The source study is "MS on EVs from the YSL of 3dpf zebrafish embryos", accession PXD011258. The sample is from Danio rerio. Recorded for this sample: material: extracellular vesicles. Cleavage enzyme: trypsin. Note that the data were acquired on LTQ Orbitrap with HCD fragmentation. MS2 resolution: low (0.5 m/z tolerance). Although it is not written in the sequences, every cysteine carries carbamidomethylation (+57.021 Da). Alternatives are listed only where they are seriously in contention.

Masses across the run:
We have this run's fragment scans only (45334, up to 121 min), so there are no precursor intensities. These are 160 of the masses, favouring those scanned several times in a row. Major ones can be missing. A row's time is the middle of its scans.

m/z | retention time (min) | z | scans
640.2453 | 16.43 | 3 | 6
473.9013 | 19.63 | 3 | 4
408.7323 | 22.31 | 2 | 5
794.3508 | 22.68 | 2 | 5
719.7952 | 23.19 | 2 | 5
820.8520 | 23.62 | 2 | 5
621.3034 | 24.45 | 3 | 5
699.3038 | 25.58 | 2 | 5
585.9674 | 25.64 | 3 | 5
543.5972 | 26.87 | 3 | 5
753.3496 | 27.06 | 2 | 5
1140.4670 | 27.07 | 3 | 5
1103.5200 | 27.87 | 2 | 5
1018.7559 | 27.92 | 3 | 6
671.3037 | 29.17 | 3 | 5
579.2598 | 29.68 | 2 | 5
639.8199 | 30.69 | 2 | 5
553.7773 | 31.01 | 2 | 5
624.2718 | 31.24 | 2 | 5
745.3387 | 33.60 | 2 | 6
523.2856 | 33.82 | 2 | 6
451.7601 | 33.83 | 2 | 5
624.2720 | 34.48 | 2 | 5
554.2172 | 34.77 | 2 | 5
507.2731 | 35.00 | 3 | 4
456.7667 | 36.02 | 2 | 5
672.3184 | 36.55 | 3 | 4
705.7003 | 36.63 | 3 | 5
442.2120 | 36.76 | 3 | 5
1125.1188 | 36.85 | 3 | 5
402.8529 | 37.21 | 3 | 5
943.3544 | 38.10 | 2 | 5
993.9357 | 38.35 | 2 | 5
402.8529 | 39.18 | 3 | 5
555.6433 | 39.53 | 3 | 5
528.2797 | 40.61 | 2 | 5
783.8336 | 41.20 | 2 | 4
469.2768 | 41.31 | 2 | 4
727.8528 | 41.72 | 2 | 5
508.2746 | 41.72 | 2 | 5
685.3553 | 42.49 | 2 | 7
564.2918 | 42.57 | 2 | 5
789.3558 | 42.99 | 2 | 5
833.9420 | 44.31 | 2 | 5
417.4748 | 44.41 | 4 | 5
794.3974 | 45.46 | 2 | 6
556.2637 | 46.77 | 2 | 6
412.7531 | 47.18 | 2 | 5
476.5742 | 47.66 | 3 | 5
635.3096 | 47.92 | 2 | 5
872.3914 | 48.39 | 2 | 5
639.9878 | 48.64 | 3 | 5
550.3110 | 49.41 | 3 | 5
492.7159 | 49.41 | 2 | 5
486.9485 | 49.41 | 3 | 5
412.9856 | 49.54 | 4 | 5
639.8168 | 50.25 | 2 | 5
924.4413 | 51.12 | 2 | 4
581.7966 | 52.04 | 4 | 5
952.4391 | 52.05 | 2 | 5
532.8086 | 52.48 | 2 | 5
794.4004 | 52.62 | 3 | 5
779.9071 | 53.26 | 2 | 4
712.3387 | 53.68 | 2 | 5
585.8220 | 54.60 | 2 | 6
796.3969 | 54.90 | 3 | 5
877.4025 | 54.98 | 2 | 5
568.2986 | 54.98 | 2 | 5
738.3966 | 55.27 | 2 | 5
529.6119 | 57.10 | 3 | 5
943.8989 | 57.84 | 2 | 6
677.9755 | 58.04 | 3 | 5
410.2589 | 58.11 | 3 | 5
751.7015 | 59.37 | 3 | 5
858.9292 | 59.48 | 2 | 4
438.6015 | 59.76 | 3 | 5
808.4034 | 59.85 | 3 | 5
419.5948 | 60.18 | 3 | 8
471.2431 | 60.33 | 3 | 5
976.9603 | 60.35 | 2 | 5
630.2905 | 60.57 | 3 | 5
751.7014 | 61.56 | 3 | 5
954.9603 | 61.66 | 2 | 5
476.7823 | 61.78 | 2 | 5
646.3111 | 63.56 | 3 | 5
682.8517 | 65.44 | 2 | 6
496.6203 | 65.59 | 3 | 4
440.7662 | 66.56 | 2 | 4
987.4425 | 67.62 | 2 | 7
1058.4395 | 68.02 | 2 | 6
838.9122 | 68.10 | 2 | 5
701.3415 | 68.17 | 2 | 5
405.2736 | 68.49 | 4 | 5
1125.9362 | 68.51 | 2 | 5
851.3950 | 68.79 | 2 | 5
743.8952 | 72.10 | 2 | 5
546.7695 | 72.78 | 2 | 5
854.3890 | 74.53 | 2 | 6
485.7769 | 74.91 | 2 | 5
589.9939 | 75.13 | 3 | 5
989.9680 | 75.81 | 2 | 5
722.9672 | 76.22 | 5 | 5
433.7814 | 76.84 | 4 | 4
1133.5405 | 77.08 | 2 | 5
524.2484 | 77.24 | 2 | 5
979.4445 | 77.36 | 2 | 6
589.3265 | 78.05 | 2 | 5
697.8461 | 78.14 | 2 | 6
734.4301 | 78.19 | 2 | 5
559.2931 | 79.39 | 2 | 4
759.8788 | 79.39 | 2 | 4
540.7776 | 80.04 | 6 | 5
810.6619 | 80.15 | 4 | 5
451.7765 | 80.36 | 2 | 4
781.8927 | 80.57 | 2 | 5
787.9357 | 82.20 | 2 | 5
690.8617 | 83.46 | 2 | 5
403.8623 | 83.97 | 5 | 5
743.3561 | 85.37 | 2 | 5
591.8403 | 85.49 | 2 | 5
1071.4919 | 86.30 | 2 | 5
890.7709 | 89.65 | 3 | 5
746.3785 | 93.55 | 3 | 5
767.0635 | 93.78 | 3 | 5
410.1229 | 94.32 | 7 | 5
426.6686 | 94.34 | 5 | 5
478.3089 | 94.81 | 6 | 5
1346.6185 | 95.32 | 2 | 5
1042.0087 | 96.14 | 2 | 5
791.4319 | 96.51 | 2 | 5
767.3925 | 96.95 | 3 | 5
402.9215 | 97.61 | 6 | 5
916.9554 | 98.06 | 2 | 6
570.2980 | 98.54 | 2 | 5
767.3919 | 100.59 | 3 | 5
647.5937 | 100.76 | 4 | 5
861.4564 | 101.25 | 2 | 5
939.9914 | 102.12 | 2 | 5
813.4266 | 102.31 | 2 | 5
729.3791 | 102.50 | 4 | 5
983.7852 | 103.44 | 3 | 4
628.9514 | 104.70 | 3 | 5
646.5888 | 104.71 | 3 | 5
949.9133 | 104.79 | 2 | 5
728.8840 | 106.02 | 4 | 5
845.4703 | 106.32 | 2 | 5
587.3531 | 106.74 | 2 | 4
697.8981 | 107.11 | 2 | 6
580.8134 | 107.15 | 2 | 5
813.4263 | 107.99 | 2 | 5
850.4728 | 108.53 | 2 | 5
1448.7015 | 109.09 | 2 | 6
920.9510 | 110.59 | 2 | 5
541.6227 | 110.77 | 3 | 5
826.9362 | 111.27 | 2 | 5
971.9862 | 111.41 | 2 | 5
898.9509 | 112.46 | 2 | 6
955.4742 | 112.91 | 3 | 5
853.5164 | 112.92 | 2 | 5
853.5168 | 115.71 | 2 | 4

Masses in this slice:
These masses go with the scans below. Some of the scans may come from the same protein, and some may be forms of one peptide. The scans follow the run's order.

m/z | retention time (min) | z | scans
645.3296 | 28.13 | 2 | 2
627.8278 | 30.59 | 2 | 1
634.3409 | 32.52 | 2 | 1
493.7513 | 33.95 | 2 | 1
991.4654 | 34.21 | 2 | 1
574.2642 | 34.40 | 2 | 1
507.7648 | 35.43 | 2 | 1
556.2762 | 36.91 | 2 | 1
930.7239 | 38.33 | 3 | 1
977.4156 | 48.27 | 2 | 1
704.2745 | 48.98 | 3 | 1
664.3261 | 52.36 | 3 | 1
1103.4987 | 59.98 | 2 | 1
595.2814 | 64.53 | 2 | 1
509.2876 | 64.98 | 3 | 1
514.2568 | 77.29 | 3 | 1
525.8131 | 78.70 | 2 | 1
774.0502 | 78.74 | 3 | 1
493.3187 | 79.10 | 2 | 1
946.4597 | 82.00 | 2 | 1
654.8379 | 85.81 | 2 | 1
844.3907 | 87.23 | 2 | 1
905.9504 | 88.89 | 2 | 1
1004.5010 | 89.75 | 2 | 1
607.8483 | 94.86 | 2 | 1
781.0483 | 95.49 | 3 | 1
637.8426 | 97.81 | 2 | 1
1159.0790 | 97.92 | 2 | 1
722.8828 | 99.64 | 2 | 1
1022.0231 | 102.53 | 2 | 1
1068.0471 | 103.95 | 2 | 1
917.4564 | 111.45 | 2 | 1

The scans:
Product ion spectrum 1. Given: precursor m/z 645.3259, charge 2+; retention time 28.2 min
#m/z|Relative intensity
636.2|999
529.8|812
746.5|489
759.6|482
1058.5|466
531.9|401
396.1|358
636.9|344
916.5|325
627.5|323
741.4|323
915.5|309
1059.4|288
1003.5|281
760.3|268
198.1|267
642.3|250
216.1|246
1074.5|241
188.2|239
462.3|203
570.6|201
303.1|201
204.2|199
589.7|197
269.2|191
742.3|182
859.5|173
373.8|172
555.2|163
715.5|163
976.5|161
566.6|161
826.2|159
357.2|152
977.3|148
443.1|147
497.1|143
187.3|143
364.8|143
ID: QSASGLVGQESAR (99%)
Ions assigned: 462.3 -> y4, 746.5 -> y7, 373.8 -> y7++, 859.5 -> y8, 916.5 -> y9, 1003.5 -> y10, 1074.5 -> y11, 216.1 -> b2, 364.8 -> y7-H2O++, 198.1 -> b2-H2O, 269.2 -> b3-H2O, 357.2 -> b4-NH3, 188.2 -> a2, 636.2 -> p-H2O++

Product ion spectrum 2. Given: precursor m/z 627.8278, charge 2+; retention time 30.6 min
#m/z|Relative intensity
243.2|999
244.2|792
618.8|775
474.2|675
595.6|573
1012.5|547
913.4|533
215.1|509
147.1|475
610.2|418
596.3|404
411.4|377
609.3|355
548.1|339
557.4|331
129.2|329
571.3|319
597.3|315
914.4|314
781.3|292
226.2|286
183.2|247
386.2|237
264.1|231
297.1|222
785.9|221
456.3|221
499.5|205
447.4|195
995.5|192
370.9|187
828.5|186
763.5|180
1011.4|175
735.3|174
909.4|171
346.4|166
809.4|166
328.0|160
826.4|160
ID: IEVSQSHPVMK (99%)
Ions assigned: 147.1 -> y1, 474.2 -> y4, 826.4 -> y7, 913.4 -> y8, 1012.5 -> y9, 571.3 -> y10++, 243.2 -> b2, 557.4 -> b5, 781.3 -> b7, 129.2 -> y1-H2O, 456.3 -> y4-H2O, 809.4 -> y7-NH3, 995.5 -> y9-NH3, 763.5 -> b7-H2O, 215.1 -> a2, 618.8 -> p-H2O++, 914.4 -> y8 iso1

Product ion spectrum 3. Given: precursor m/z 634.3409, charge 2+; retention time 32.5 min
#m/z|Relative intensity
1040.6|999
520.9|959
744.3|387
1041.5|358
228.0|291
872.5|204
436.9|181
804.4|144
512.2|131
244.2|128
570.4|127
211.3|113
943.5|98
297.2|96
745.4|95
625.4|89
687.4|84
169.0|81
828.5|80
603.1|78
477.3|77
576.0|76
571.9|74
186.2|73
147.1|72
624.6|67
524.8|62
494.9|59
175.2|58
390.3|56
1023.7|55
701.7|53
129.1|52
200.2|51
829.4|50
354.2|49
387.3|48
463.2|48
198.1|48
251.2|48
ID: VQPAQGPLSGGTR (99%)
Ions assigned: 175.2 -> y1, 390.3 -> y4, 477.3 -> y5, 687.4 -> y7, 744.3 -> y8, 872.5 -> y9, 436.9 -> y9++, 943.5 -> y10, 1040.6 -> y11, 520.9 -> y11++, 228.0 -> b2, 200.2 -> a2, 297.2 -> a3, 625.4 -> p-H2O++, 745.4 -> y8 iso1, 1041.5 -> y11 iso1

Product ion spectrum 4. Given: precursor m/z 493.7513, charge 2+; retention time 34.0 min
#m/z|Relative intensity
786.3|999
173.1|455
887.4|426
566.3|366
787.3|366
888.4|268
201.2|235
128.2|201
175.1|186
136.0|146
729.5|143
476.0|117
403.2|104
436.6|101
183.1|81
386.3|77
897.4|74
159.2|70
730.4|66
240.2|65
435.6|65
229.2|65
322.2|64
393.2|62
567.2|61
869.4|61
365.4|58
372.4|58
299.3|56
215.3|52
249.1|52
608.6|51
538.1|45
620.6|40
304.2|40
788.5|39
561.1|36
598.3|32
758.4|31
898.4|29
ID: VTGYYVER (99%)
Ions assigned: 175.1 -> y1, 304.2 -> y2, 403.2 -> y3, 566.3 -> y4, 729.5 -> y5, 365.4 -> y5++, 786.3 -> y6, 887.4 -> y7, 201.2 -> b2, 869.4 -> y7-H2O, 183.1 -> b2-H2O, 240.2 -> b3-H2O, 173.1 -> a2, 393.2 -> a4, 136.0 -> immonium Y, 567.2 -> y4 iso1, 730.4 -> y5 iso1, 787.3 -> y6 iso1, 888.4 -> y7 iso1

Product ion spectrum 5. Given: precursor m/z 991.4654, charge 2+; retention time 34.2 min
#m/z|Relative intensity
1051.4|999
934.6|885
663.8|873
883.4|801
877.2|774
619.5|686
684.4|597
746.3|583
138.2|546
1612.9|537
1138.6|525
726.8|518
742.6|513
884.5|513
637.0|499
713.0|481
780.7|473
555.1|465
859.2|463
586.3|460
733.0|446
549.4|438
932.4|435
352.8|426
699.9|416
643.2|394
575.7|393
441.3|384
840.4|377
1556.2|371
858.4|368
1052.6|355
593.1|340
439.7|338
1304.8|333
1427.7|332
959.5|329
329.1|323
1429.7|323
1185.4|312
ID: NPTGGGASDSSPAPTVEQPGR (90%)
Ions assigned: 329.1 -> y3, 586.3 -> y5, 883.4 -> y8, 1051.4 -> y10, 1138.6 -> y11, 1427.7 -> y14, 1612.9 -> y17, 934.6 -> y20++, 555.1 -> b7, 884.5 -> y8 iso1, 1052.6 -> y10 iso1

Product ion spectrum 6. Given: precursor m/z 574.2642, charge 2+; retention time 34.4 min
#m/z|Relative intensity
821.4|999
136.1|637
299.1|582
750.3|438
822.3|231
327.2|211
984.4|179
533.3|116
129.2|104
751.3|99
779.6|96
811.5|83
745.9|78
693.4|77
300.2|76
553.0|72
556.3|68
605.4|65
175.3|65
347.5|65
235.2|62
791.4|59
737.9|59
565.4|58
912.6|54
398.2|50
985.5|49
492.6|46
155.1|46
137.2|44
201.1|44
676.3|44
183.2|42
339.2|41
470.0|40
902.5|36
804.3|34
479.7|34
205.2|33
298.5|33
ID: YYAGCGTSLR (99%)
Ions assigned: 175.3 -> y1, 533.3 -> y5, 693.4 -> y6, 750.3 -> y7, 821.4 -> y8, 984.4 -> y9, 327.2 -> b2, 398.2 -> b3, 676.3 -> y6-NH3, 804.3 -> y8-NH3, 299.1 -> a2, 565.4 -> p-H2O++, 751.3 -> y7 iso1, 822.3 -> y8 iso1, 985.5 -> y9 iso1

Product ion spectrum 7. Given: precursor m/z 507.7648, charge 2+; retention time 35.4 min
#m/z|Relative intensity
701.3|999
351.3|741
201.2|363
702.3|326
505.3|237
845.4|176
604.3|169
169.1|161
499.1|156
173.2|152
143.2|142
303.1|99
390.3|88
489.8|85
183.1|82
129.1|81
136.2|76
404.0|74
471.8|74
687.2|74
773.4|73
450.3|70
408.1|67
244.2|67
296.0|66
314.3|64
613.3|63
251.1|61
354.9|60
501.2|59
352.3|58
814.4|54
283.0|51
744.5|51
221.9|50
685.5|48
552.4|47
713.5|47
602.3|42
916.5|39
ID: EALPVDSAGR (99%)
Ions assigned: 303.1 -> y3, 390.3 -> y4, 505.3 -> y5, 604.3 -> y6, 701.3 -> y7, 351.3 -> y7++, 814.4 -> y8, 201.2 -> b2, 314.3 -> b3, 183.1 -> b2-H2O, 173.2 -> a2, 499.1 -> p-H2O++, 702.3 -> y7 iso1

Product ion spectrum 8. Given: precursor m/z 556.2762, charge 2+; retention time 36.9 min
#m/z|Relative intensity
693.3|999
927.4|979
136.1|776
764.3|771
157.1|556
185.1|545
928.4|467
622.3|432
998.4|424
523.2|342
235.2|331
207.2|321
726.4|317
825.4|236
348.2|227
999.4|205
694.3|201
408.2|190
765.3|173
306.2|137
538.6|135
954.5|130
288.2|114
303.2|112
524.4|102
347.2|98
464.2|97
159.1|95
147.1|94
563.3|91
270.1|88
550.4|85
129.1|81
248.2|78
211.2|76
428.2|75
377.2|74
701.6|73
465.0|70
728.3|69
ID: IAYAAVDCTK (99%)
Ions assigned: 147.1 -> y1, 248.2 -> y2, 408.2 -> y3, 523.2 -> y4, 622.3 -> y5, 693.3 -> y6, 347.2 -> y6++, 764.3 -> y7, 927.4 -> y8, 464.2 -> y8++, 998.4 -> y9, 185.1 -> b2, 348.2 -> b3, 129.1 -> y1-H2O, 157.1 -> a2, 136.1 -> immonium Y, 524.4 -> y4 iso1, 694.3 -> y6 iso1, 765.3 -> y7 iso1, 928.4 -> y8 iso1, 999.4 -> y9 iso1

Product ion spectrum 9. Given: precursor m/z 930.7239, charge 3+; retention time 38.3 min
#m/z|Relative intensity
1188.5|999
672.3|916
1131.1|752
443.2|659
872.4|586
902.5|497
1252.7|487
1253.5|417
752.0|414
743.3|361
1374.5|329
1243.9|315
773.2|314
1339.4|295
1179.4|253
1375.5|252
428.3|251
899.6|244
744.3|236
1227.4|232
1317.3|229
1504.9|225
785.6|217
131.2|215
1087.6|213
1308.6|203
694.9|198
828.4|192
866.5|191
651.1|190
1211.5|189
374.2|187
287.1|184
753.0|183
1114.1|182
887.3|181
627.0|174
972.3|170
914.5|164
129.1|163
ID: SAQEDSDDNNVLKEEDEEAGGDGNPR (90%)
Ions assigned: 443.2 -> y4, 672.3 -> y7, 743.3 -> y8, 872.4 -> y9, 1374.5 -> y13, 752.0 -> y14++, 972.3 -> y18++, 1188.5 -> y22++, 1252.7 -> y23++, 287.1 -> b3, 773.2 -> b14++, 1308.6 -> b25++, 1227.4 -> y12-H2O, 1179.4 -> y22-NH3++ or y22-H2O++, 1375.5 -> y13 iso1

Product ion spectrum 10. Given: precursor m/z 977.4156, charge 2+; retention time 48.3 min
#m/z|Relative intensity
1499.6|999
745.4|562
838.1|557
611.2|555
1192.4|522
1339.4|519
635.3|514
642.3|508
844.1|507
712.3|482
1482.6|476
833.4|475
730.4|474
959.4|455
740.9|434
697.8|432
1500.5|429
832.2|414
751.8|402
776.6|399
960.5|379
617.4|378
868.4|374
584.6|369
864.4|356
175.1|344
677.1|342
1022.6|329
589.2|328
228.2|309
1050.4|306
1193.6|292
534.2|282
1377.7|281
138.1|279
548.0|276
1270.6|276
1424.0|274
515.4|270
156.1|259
ID: LNQVCFDEDGSSSPQDR (99%)
Ions assigned: 175.1 -> y1, 515.4 -> y4, 776.6 -> y7, 833.4 -> y8, 1192.4 -> y11, 1339.4 -> y12, 1499.6 -> y13, 228.2 -> b2, 1500.5 -> y13 iso1

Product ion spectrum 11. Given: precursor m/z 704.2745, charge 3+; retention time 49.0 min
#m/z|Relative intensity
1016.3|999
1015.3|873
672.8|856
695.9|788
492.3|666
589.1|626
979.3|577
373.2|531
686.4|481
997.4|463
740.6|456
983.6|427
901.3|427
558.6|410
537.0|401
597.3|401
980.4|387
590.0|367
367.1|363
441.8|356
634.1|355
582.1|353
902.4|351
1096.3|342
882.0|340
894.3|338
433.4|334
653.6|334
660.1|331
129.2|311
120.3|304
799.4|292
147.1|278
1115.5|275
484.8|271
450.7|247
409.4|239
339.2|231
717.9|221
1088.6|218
ID: GCAHYSSFSVDCEEDGYK (99%)
Ions assigned: 147.1 -> y1, 367.1 -> y3, 450.7 -> y7++, 1015.3 -> y8, 717.9 -> y12++, 589.1 -> b5, 997.4 -> b9, 1096.3 -> b10, 686.4 -> b12++, 901.3 -> b16++, 120.3 -> immonium F

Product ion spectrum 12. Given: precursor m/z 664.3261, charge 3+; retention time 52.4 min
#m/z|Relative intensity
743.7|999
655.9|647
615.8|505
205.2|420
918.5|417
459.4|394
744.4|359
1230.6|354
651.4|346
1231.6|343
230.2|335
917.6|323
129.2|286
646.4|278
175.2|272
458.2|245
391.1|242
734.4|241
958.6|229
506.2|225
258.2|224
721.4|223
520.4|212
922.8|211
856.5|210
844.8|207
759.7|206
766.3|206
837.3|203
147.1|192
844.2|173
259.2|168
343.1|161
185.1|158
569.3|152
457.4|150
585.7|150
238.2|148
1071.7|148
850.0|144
ID: FGVSDPSAPTDPVTTKEDK (99%)
Ions assigned: 147.1 -> y1, 721.4 -> y6, 917.6 -> y8, 459.4 -> y8++, 1230.6 -> y11, 615.8 -> y11++, 651.4 -> y12++, 743.7 -> y14++, 844.8 -> y16++, 205.2 -> b2, 506.2 -> b5, 129.2 -> y1-H2O, 734.4 -> y14-H2O++, 856.5 -> b17-H2O++, 391.1 -> y3 or b4, 922.8 -> y18++ or b18++, 1231.6 -> y11 iso1

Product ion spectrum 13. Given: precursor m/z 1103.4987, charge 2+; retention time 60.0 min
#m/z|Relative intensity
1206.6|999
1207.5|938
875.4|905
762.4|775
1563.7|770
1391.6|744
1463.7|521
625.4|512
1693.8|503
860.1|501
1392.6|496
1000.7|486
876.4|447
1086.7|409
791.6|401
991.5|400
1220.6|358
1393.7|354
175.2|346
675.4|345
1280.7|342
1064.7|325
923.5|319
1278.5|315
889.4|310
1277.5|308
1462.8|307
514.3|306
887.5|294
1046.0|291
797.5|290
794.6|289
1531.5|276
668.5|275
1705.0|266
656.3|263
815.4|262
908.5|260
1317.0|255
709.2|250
ID: GLQNTETANASEDLSSSYYR (99%)
Ions assigned: 175.2 -> y1, 675.4 -> y5, 762.4 -> y6, 875.4 -> y7, 1206.6 -> y10, 1277.5 -> y11, 1391.6 -> y12, 1462.8 -> y13, 1563.7 -> y14, 514.3 -> b5, 815.4 -> b8, 625.4 -> b6-H2O, 797.5 -> b8-H2O, 876.4 -> y7 iso1, 1207.5 -> y10 iso1, 1392.6 -> y12 iso1

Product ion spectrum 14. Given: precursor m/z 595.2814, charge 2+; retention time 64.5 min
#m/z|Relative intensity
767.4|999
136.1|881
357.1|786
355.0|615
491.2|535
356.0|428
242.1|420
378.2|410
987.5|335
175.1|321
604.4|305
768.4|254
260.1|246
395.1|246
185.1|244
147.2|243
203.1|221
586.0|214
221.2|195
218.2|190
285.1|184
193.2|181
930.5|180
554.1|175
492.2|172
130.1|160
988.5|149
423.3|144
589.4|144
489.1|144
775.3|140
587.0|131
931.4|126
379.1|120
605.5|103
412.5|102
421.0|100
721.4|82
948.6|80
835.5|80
ID: DSGYYIICAK (99%)
Ions assigned: 147.2 -> y1, 218.2 -> y2, 378.2 -> y3, 491.2 -> y4, 604.4 -> y5, 767.4 -> y6, 930.5 -> y7, 987.5 -> y8, 203.1 -> b2, 260.1 -> b3, 423.3 -> b4, 130.1 -> y1-NH3, 185.1 -> b2-H2O, 242.1 -> b3-H2O, 175.1 -> a2, 395.1 -> a4, 136.1 -> immonium Y, 379.1 -> y3 iso1, 492.2 -> y4 iso1, 605.5 -> y5 iso1, 768.4 -> y6 iso1, 931.4 -> y7 iso1, 988.5 -> y8 iso1

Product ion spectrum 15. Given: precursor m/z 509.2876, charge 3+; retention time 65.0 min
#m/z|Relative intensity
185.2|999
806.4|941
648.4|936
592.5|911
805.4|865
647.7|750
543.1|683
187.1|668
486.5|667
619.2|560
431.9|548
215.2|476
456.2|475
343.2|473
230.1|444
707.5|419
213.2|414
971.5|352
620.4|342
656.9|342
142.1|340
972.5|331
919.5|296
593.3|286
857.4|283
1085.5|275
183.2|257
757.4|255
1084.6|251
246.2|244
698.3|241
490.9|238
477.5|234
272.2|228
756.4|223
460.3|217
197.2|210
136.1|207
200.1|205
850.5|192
ID: LTQVLNTHYLAPR (99%)
Ions assigned: 272.2 -> y2, 343.2 -> y3, 456.2 -> y4, 619.2 -> y5, 756.4 -> y6, 857.4 -> y7, 971.5 -> y8, 486.5 -> y8++, 1084.6 -> y9, 543.1 -> y9++, 215.2 -> b2, 197.2 -> b2-H2O, 187.1 -> a2, 592.5 -> y10++ or b10++, 698.3 -> y12-NH3++ or y12-H2O++, 136.1 -> immonium Y

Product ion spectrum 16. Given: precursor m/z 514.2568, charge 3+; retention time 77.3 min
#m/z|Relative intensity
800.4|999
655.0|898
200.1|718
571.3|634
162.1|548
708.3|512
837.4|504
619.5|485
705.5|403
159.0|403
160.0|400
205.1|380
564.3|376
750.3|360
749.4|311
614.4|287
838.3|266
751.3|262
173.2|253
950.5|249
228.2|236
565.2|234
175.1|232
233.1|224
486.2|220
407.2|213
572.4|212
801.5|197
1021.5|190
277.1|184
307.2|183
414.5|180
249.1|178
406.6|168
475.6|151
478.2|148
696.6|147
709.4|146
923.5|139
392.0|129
ID: MTASEALEHPWLR (99%)
Ions assigned: 175.1 -> y1, 571.3 -> y4, 708.3 -> y5, 837.4 -> y6, 950.5 -> y7, 475.6 -> y7++, 1021.5 -> y8, 619.5 -> y10++, 655.0 -> y11++, 705.5 -> y12++, 233.1 -> b2, 205.1 -> a2, 159.0 -> immonium W, 572.4 -> y4 iso1, 709.4 -> y5 iso1, 838.3 -> y6 iso1

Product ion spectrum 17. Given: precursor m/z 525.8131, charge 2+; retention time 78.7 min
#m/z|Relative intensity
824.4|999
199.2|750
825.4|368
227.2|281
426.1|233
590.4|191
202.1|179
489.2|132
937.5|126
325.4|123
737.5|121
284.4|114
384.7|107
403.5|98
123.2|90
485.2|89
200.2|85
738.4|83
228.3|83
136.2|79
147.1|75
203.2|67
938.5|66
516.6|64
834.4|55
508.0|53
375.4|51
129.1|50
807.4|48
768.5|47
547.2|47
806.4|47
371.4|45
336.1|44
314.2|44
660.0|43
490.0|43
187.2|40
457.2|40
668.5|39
ID: LLSFTTQLK (99%)
Ions assigned: 147.1 -> y1, 489.2 -> y4, 590.4 -> y5, 737.5 -> y6, 824.4 -> y7, 937.5 -> y8, 227.2 -> b2, 314.2 -> b3, 129.1 -> y1-H2O, 371.4 -> y3-NH3, 806.4 -> y7-H2O, 807.4 -> y7-NH3, 199.2 -> a2, 490.0 -> y4 iso1, 825.4 -> y7 iso1, 938.5 -> y8 iso1

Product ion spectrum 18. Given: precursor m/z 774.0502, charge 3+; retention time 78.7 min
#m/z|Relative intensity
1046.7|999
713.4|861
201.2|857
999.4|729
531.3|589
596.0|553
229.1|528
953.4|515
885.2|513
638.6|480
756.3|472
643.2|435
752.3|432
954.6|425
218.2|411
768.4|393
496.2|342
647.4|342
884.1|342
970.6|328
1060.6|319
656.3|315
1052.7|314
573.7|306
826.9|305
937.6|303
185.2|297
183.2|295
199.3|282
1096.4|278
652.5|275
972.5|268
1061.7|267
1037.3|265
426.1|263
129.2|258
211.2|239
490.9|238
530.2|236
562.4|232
ID: EVVEKEHVEEINELFYDAK (99%)
Ions assigned: 218.2 -> y2, 496.2 -> y4, 643.2 -> y5, 756.3 -> y6, 885.2 -> y7, 999.4 -> y8, 1046.7 -> y17++, 1096.4 -> y18++, 229.1 -> b2, 426.1 -> b7++, 129.2 -> y1-H2O, 211.2 -> b2-H2O, 652.5 -> b11-H2O++, 201.2 -> a2, 768.4 -> p-H2O+++

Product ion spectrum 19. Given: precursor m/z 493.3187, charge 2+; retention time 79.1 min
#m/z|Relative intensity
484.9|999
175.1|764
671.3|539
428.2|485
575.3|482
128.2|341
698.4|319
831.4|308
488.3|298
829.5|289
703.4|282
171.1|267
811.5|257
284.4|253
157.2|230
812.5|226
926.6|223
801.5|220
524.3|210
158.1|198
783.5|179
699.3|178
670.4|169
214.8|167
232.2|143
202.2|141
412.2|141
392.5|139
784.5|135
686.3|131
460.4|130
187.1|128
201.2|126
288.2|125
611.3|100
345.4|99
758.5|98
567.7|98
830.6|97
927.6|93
ID: RAFLPILR (99%)
Ions assigned: 175.1 -> y1, 288.2 -> y2, 611.3 -> y5, 758.5 -> y6, 829.5 -> y7, 488.3 -> b4, 698.4 -> b6, 811.5 -> b7, 157.2 -> y1-H2O, 783.5 -> a7, 699.3 -> b6 iso1, 830.6 -> y7 iso1

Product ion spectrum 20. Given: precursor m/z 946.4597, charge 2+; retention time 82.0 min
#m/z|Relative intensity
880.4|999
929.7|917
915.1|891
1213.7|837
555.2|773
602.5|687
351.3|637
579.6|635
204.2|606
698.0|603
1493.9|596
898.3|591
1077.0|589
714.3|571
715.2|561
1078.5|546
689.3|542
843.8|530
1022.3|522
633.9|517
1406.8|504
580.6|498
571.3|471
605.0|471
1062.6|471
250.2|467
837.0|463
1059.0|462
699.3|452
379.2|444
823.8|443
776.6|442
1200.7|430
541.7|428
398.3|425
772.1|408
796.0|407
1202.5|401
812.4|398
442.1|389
ID: VAQTSESQYTVM[Oxidation]SLFGK (90%)
Ions assigned: 204.2 -> y2, 351.3 -> y3, 898.3 -> y8

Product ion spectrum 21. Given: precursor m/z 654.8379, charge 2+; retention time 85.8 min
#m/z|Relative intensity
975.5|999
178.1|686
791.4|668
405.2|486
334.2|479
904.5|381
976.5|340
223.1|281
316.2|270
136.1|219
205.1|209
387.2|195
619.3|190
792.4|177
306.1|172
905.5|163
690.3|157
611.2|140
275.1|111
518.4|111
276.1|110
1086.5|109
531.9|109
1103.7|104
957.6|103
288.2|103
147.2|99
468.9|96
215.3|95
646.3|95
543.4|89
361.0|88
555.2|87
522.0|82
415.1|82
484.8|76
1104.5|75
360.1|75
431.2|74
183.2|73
ID: [Acetyl]-YQAITATLEEK (85%); or another sequence or form (15%)
Ions assigned: 147.2 -> y1, 276.1 -> y2, 791.4 -> y7, 904.5 -> y8, 975.5 -> y9, 334.2 -> b2, 957.6 -> y9-H2O, 1086.5 -> y10-NH3, 543.4 -> y10-H2O++, 316.2 -> b2-H2O, 178.1 -> a1, 306.1 -> a2, 387.2 -> b3-H2O or y3-H2O, 405.2 -> y3 or b3, 518.4 -> y4 or b4, 619.3 -> y5 or b5, 690.3 -> b6 or y6, 136.1 -> immonium Y, 792.4 -> y7 iso1, 905.5 -> y8 iso1, 976.5 -> y9 iso1

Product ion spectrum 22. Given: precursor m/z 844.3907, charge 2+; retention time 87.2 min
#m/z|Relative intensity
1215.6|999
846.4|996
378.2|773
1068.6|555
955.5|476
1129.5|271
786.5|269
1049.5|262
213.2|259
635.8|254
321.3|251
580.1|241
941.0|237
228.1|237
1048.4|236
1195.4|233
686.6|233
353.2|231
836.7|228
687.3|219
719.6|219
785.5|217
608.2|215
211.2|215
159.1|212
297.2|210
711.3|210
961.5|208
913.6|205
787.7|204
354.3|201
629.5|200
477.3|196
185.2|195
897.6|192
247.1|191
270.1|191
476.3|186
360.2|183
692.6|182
ID: not identified

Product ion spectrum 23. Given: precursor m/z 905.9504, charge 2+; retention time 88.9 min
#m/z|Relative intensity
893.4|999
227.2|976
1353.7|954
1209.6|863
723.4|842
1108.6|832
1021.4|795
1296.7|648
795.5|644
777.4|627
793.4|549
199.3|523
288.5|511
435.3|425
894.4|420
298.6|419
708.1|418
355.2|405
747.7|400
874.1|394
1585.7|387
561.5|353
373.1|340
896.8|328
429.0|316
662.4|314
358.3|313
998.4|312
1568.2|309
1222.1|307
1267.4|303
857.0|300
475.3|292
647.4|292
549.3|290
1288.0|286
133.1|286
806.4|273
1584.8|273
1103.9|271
ID: LIACGSTSQGICQFLR (99%)
Ions assigned: 435.3 -> y3, 723.4 -> y5, 893.4 -> y7, 1021.4 -> y8, 1108.6 -> y9, 1209.6 -> y10, 1296.7 -> y11, 1353.7 -> y12, 1584.8 -> y14, 227.2 -> b2, 199.3 -> a2, 896.8 -> p-H2O++, 894.4 -> y7 iso1

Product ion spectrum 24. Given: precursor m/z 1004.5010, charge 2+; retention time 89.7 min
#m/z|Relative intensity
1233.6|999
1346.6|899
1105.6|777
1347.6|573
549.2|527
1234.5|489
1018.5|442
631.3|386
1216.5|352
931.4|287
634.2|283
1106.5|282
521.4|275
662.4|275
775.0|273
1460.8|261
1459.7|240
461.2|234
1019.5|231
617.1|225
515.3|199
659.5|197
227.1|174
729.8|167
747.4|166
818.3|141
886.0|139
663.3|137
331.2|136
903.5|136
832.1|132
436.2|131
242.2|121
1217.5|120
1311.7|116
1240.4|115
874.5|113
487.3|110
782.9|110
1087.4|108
ID: AFCGLLLQSSGQDGLSAQR (99%)
Ions assigned: 461.2 -> y4, 631.3 -> y6, 874.5 -> y8, 931.4 -> y9, 1018.5 -> y10, 1105.6 -> y11, 1233.6 -> y12, 1346.6 -> y13, 1459.7 -> y14, 436.2 -> b4, 549.2 -> b5, 662.4 -> b6, 903.5 -> b8, 1087.4 -> y11-H2O, 1216.5 -> y12-NH3, 747.4 -> a7, 663.3 -> b6 iso1, 1019.5 -> y10 iso1, 1106.5 -> y11 iso1, 1217.5 -> y12-NH3 iso1, 1234.5 -> y12 iso1, 1347.6 -> y13 iso1, 1460.8 -> y14 iso1

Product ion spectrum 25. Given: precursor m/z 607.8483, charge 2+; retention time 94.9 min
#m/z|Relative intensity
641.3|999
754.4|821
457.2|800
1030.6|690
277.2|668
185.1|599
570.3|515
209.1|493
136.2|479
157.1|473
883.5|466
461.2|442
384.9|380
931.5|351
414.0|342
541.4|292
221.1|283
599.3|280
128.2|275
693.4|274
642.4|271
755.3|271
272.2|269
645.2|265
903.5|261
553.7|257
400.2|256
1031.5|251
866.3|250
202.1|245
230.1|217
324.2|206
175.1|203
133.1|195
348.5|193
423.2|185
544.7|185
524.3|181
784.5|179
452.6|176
ID: AIFELAIGQPR (99%)
Ions assigned: 175.1 -> y1, 272.2 -> y2, 400.2 -> y3, 457.2 -> y4, 570.3 -> y5, 641.3 -> y6, 754.4 -> y7, 883.5 -> y8, 1030.6 -> y9, 185.1 -> b2, 461.2 -> b4, 645.2 -> b6, 157.1 -> a2 or y1-H2O, 642.4 -> y6 iso1, 755.3 -> y7 iso1, 1031.5 -> y9 iso1

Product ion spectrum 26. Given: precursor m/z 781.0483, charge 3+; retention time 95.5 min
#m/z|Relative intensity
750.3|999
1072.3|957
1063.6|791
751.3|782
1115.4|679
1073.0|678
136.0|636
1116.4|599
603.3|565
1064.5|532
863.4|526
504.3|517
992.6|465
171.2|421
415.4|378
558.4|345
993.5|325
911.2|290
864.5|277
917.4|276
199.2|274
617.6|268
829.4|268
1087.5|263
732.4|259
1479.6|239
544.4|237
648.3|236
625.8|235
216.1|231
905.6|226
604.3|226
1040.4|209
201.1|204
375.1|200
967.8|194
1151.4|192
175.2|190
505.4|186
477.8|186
ID: VVSEDREDNAYAELFVETVR (99%)
Ions assigned: 175.2 -> y1, 375.1 -> y3, 504.3 -> y4, 603.3 -> y5, 750.3 -> y6, 863.4 -> y7, 992.6 -> y8, 1063.6 -> y9, 1072.3 -> y18++, 199.2 -> b2, 415.4 -> b4, 1115.4 -> b10, 558.4 -> b10++, 732.4 -> y6-H2O, 171.2 -> a2, 136.0 -> immonium Y, 505.4 -> y4 iso1, 604.3 -> y5 iso1, 864.5 -> y7 iso1, 993.5 -> y8 iso1, 1064.5 -> y9 iso1, 1116.4 -> b10 iso1

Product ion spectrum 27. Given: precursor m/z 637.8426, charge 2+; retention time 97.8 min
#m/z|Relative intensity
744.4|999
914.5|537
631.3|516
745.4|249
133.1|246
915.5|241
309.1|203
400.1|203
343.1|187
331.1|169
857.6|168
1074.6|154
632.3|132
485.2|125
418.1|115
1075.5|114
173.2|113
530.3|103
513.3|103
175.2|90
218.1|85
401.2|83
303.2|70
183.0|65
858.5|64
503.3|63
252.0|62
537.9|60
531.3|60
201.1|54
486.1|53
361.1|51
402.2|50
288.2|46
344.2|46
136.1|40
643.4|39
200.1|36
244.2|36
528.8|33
ID: EACGIITELIR (99%)
Ions assigned: 175.2 -> y1, 288.2 -> y2, 530.3 -> y4, 631.3 -> y5, 744.4 -> y6, 857.6 -> y7, 914.5 -> y8, 1074.6 -> y9, 537.9 -> y9++, 201.1 -> b2, 361.1 -> b3, 418.1 -> b4, 528.8 -> y9-H2O++, 183.0 -> b2-H2O, 343.1 -> b3-H2O, 400.1 -> b4-H2O, 173.2 -> a2, 503.3 -> a5, 513.3 -> b5-H2O or y4-NH3, 632.3 -> y5 iso1, 858.5 -> y7 iso1, 915.5 -> y8 iso1, 1075.5 -> y9 iso1

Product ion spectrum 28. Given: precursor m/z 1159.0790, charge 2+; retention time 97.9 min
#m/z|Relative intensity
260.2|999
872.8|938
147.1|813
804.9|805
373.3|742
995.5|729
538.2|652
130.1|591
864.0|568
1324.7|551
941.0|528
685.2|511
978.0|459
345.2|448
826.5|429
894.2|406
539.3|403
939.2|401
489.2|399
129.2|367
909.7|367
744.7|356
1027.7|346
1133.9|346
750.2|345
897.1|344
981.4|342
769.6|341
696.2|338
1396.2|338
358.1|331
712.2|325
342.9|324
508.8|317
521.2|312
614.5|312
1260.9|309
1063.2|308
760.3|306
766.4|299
ID: FLIYAGNDYQGPGGLVDYINK (75%); or another sequence or form (25%)
Ions assigned: 864.0 -> y7, 978.0 -> y9, 538.2 -> y10++, 712.2 -> y13++, 769.6 -> y14++, 894.2 -> b8, 1396.2 -> b13

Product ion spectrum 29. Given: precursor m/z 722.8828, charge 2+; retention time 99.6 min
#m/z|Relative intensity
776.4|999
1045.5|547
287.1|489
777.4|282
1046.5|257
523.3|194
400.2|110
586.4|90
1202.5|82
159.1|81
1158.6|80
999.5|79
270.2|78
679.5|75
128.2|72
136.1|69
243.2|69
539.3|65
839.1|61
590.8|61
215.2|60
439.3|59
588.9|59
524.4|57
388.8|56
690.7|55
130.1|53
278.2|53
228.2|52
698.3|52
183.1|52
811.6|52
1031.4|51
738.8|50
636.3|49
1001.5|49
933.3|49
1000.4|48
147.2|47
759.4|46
ID: TGQLPGDPPLFFR (90%)
Ions assigned: 679.5 -> y5, 776.4 -> y6, 388.8 -> y6++, 1045.5 -> y9, 523.3 -> y9++, 1158.6 -> y10, 159.1 -> b2, 287.1 -> b3, 400.2 -> b4, 759.4 -> y6-NH3, 270.2 -> b3-NH3, 777.4 -> y6 iso1, 1046.5 -> y9 iso1

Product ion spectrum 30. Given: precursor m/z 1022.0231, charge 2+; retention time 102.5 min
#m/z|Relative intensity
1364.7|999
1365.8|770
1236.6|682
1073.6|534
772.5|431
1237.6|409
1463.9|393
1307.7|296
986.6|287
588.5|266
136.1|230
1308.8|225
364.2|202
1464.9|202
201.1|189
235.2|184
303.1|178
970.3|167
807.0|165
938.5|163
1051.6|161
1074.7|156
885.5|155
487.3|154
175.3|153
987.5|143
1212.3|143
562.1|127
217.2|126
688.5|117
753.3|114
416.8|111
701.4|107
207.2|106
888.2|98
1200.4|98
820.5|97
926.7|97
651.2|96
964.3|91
ID: YAESEVGAYSTIAITALQR (99%)
Ions assigned: 175.3 -> y1, 303.1 -> y2, 487.3 -> y4, 588.5 -> y5, 701.4 -> y6, 772.5 -> y7, 885.5 -> y8, 986.6 -> y9, 1073.6 -> y10, 1236.6 -> y11, 1307.7 -> y12, 1364.7 -> y13, 1463.9 -> y14, 235.2 -> b2, 364.2 -> b3, 970.3 -> b9, 217.2 -> b2-H2O, 562.1 -> b5-H2O, 207.2 -> a2, 651.2 -> a6, 987.5 -> y9 iso1, 1074.7 -> y10 iso1, 1237.6 -> y11 iso1, 1308.8 -> y12 iso1, 1365.8 -> y13 iso1, 1464.9 -> y14 iso1

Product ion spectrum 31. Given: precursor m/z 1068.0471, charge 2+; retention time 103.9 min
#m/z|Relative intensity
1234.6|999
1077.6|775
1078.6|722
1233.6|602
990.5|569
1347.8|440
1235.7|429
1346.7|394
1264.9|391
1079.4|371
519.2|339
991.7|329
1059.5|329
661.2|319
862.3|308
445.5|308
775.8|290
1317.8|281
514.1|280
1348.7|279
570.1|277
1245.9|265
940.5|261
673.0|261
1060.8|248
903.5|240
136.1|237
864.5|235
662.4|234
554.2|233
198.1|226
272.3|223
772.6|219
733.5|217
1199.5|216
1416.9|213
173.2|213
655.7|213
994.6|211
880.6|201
ID: TAVFLEQLGVSGASQQAWSR (99%)
Ions assigned: 519.2 -> y4, 862.3 -> y7, 990.5 -> y9, 1077.6 -> y10, 1233.6 -> y12, 1346.7 -> y13, 173.2 -> b2, 272.3 -> b3, 661.2 -> b6, 772.6 -> b7-NH3, 991.7 -> y9 iso1

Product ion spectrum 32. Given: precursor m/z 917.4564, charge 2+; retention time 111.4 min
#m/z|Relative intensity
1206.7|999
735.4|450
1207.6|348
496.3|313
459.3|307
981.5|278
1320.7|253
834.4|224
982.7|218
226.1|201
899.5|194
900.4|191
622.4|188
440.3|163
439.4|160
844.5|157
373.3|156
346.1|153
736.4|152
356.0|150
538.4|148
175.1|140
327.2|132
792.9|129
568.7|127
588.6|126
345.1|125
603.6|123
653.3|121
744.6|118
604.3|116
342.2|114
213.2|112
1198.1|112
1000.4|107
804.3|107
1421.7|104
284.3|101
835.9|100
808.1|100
ID: [Gln->pyro-Glu]-QTEATNPQFVLYLGNR (99%)
Ions assigned: 175.1 -> y1, 346.1 -> y3, 459.3 -> y4, 622.4 -> y5, 735.4 -> y6, 834.4 -> y7, 981.5 -> y8, 1206.7 -> y10, 1320.7 -> y11, 1421.7 -> y12, 213.2 -> b2, 342.2 -> b3, 1000.4 -> b9, 496.3 -> b5-H2O, 604.3 -> y5-H2O or y10++, 736.4 -> y6 iso1, 982.7 -> y8 iso1, 1207.6 -> y10 iso1

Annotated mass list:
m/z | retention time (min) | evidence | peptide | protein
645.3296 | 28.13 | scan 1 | QSASGLVGQESAR | ruvbl1
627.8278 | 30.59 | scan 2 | IEVSQSHPVMK | stra6
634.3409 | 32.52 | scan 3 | VQPAQGPLSGGTR | a variant or close relative of plxna1b
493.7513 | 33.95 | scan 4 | VTGYYVER | ttn.2
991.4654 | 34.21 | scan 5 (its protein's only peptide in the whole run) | NPTGGGASDSSPAPTVEQPGR | itchb (rests on one peptide)
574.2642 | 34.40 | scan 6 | YYAGCGTSLR | ttn.2
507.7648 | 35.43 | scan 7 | EALPVDSAGR | abhd14a
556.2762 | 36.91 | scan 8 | IAYAAVDCTK | pdia5
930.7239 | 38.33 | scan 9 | SAQEDSDDNNVLKEEDEEAGGDGNPR | slc12a7b
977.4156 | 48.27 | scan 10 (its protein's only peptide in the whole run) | LNQVCFDEDGSSSPQDR | dye (rests on one peptide)
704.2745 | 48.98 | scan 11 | GCAHYSSFSVDCEEDGYK | Microfibril-associated glycoprotein 4-like (A0A2R8PYX8)
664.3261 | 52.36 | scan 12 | FGVSDPSAPTDPVTTKEDK | ttn.2
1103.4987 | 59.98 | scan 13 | GLQNTETANASEDLSSSYYR | stra6
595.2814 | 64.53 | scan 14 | DSGYYIICAK | ttn.2
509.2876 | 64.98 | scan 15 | LTQVLNTHYLAPR | smarca4a
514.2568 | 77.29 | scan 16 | MTASEALEHPWLR | ttn.2
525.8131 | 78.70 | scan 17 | LLSFTTQLK | slc12a7b
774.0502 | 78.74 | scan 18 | EVVEKEHVEEINELFYDAK | ruvbl1
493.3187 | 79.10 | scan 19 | RAFLPILR | smarca4a
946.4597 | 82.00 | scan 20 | VAQTSESQYTVM[Oxidation]SLFGK | ttn.2
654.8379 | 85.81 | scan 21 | [Acetyl]-YQAITATLEEK | rpl13a
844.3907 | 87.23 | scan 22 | no label | -
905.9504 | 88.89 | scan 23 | LIACGSTSQGICQFLR | plxna1b
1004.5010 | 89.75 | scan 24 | AFCGLLLQSSGQDGLSAQR | stra6
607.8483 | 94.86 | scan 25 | AIFELAIGQPR | crnkl1
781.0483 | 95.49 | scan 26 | VVSEDREDNAYAELFVETVR | ttn.2
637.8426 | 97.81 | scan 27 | EACGIITELIR | ruvbl1
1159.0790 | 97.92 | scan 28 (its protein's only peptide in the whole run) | FLIYAGNDYQGPGGLVDYINK (uncertain) | sec14l1, if the peptide is right (rests on one peptide)
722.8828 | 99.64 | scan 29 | TGQLPGDPPLFFR | abhd14a
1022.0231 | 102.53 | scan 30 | YAESEVGAYSTIAITALQR | mttp
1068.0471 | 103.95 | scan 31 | TAVFLEQLGVSGASQQAWSR | tmem214
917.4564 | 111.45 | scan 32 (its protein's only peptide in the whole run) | [Gln->pyro-Glu]-QTEATNPQFVLYLGNR | lama5 (rests on one peptide)

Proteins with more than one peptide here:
- Scans 1, 18 and 27: 3 peptides of RuvB-like 1 (ruvbl1, Q8AWW7). These scans cover residues 34-57 and 423-441 of its 456 residues.
- Scans 2, 13 and 24: 3 peptides of Receptor for retinol uptake stra6 (stra6, F1RAX4). These scans cover residues 207-226 and 551-580 of its 670 residues.
- Scans 3 and 23: 2 peptides of Plexin-A1b isoform X1 (plxna1b, A0AC58JRL3) or of its close relatives.
- Scans 4, 6, 12, 14, 16, 20 and 26: 7 peptides of Titin isoform X1 (ttn.2, A0AC58GHF7). These scans cover residues 29057-29064, 29334-29343, 29791-29800, 29866-29882, 29895-29913, 30189-30201 and 30338-30357 of its 31820 residues.
- Scans 7 and 29: 2 peptides of Protein ABHD14A (abhd14a, Q1LV46). These scans cover residues 66-88 of its 270 residues.
- Scans 9 and 17: 2 peptides of Solute carrier family 12 member 7 isoform X3 (slc12a7b, A0A8N7TBP4). These scans cover residues 16-41 and 707-715 of its 1119 residues.
- Scans 15 and 19: 2 peptides of Brahma protein-like protein 1 (smarca4a, Q7ZSY3). These scans cover residues 854-861 and 905-917 of its 1627 residues.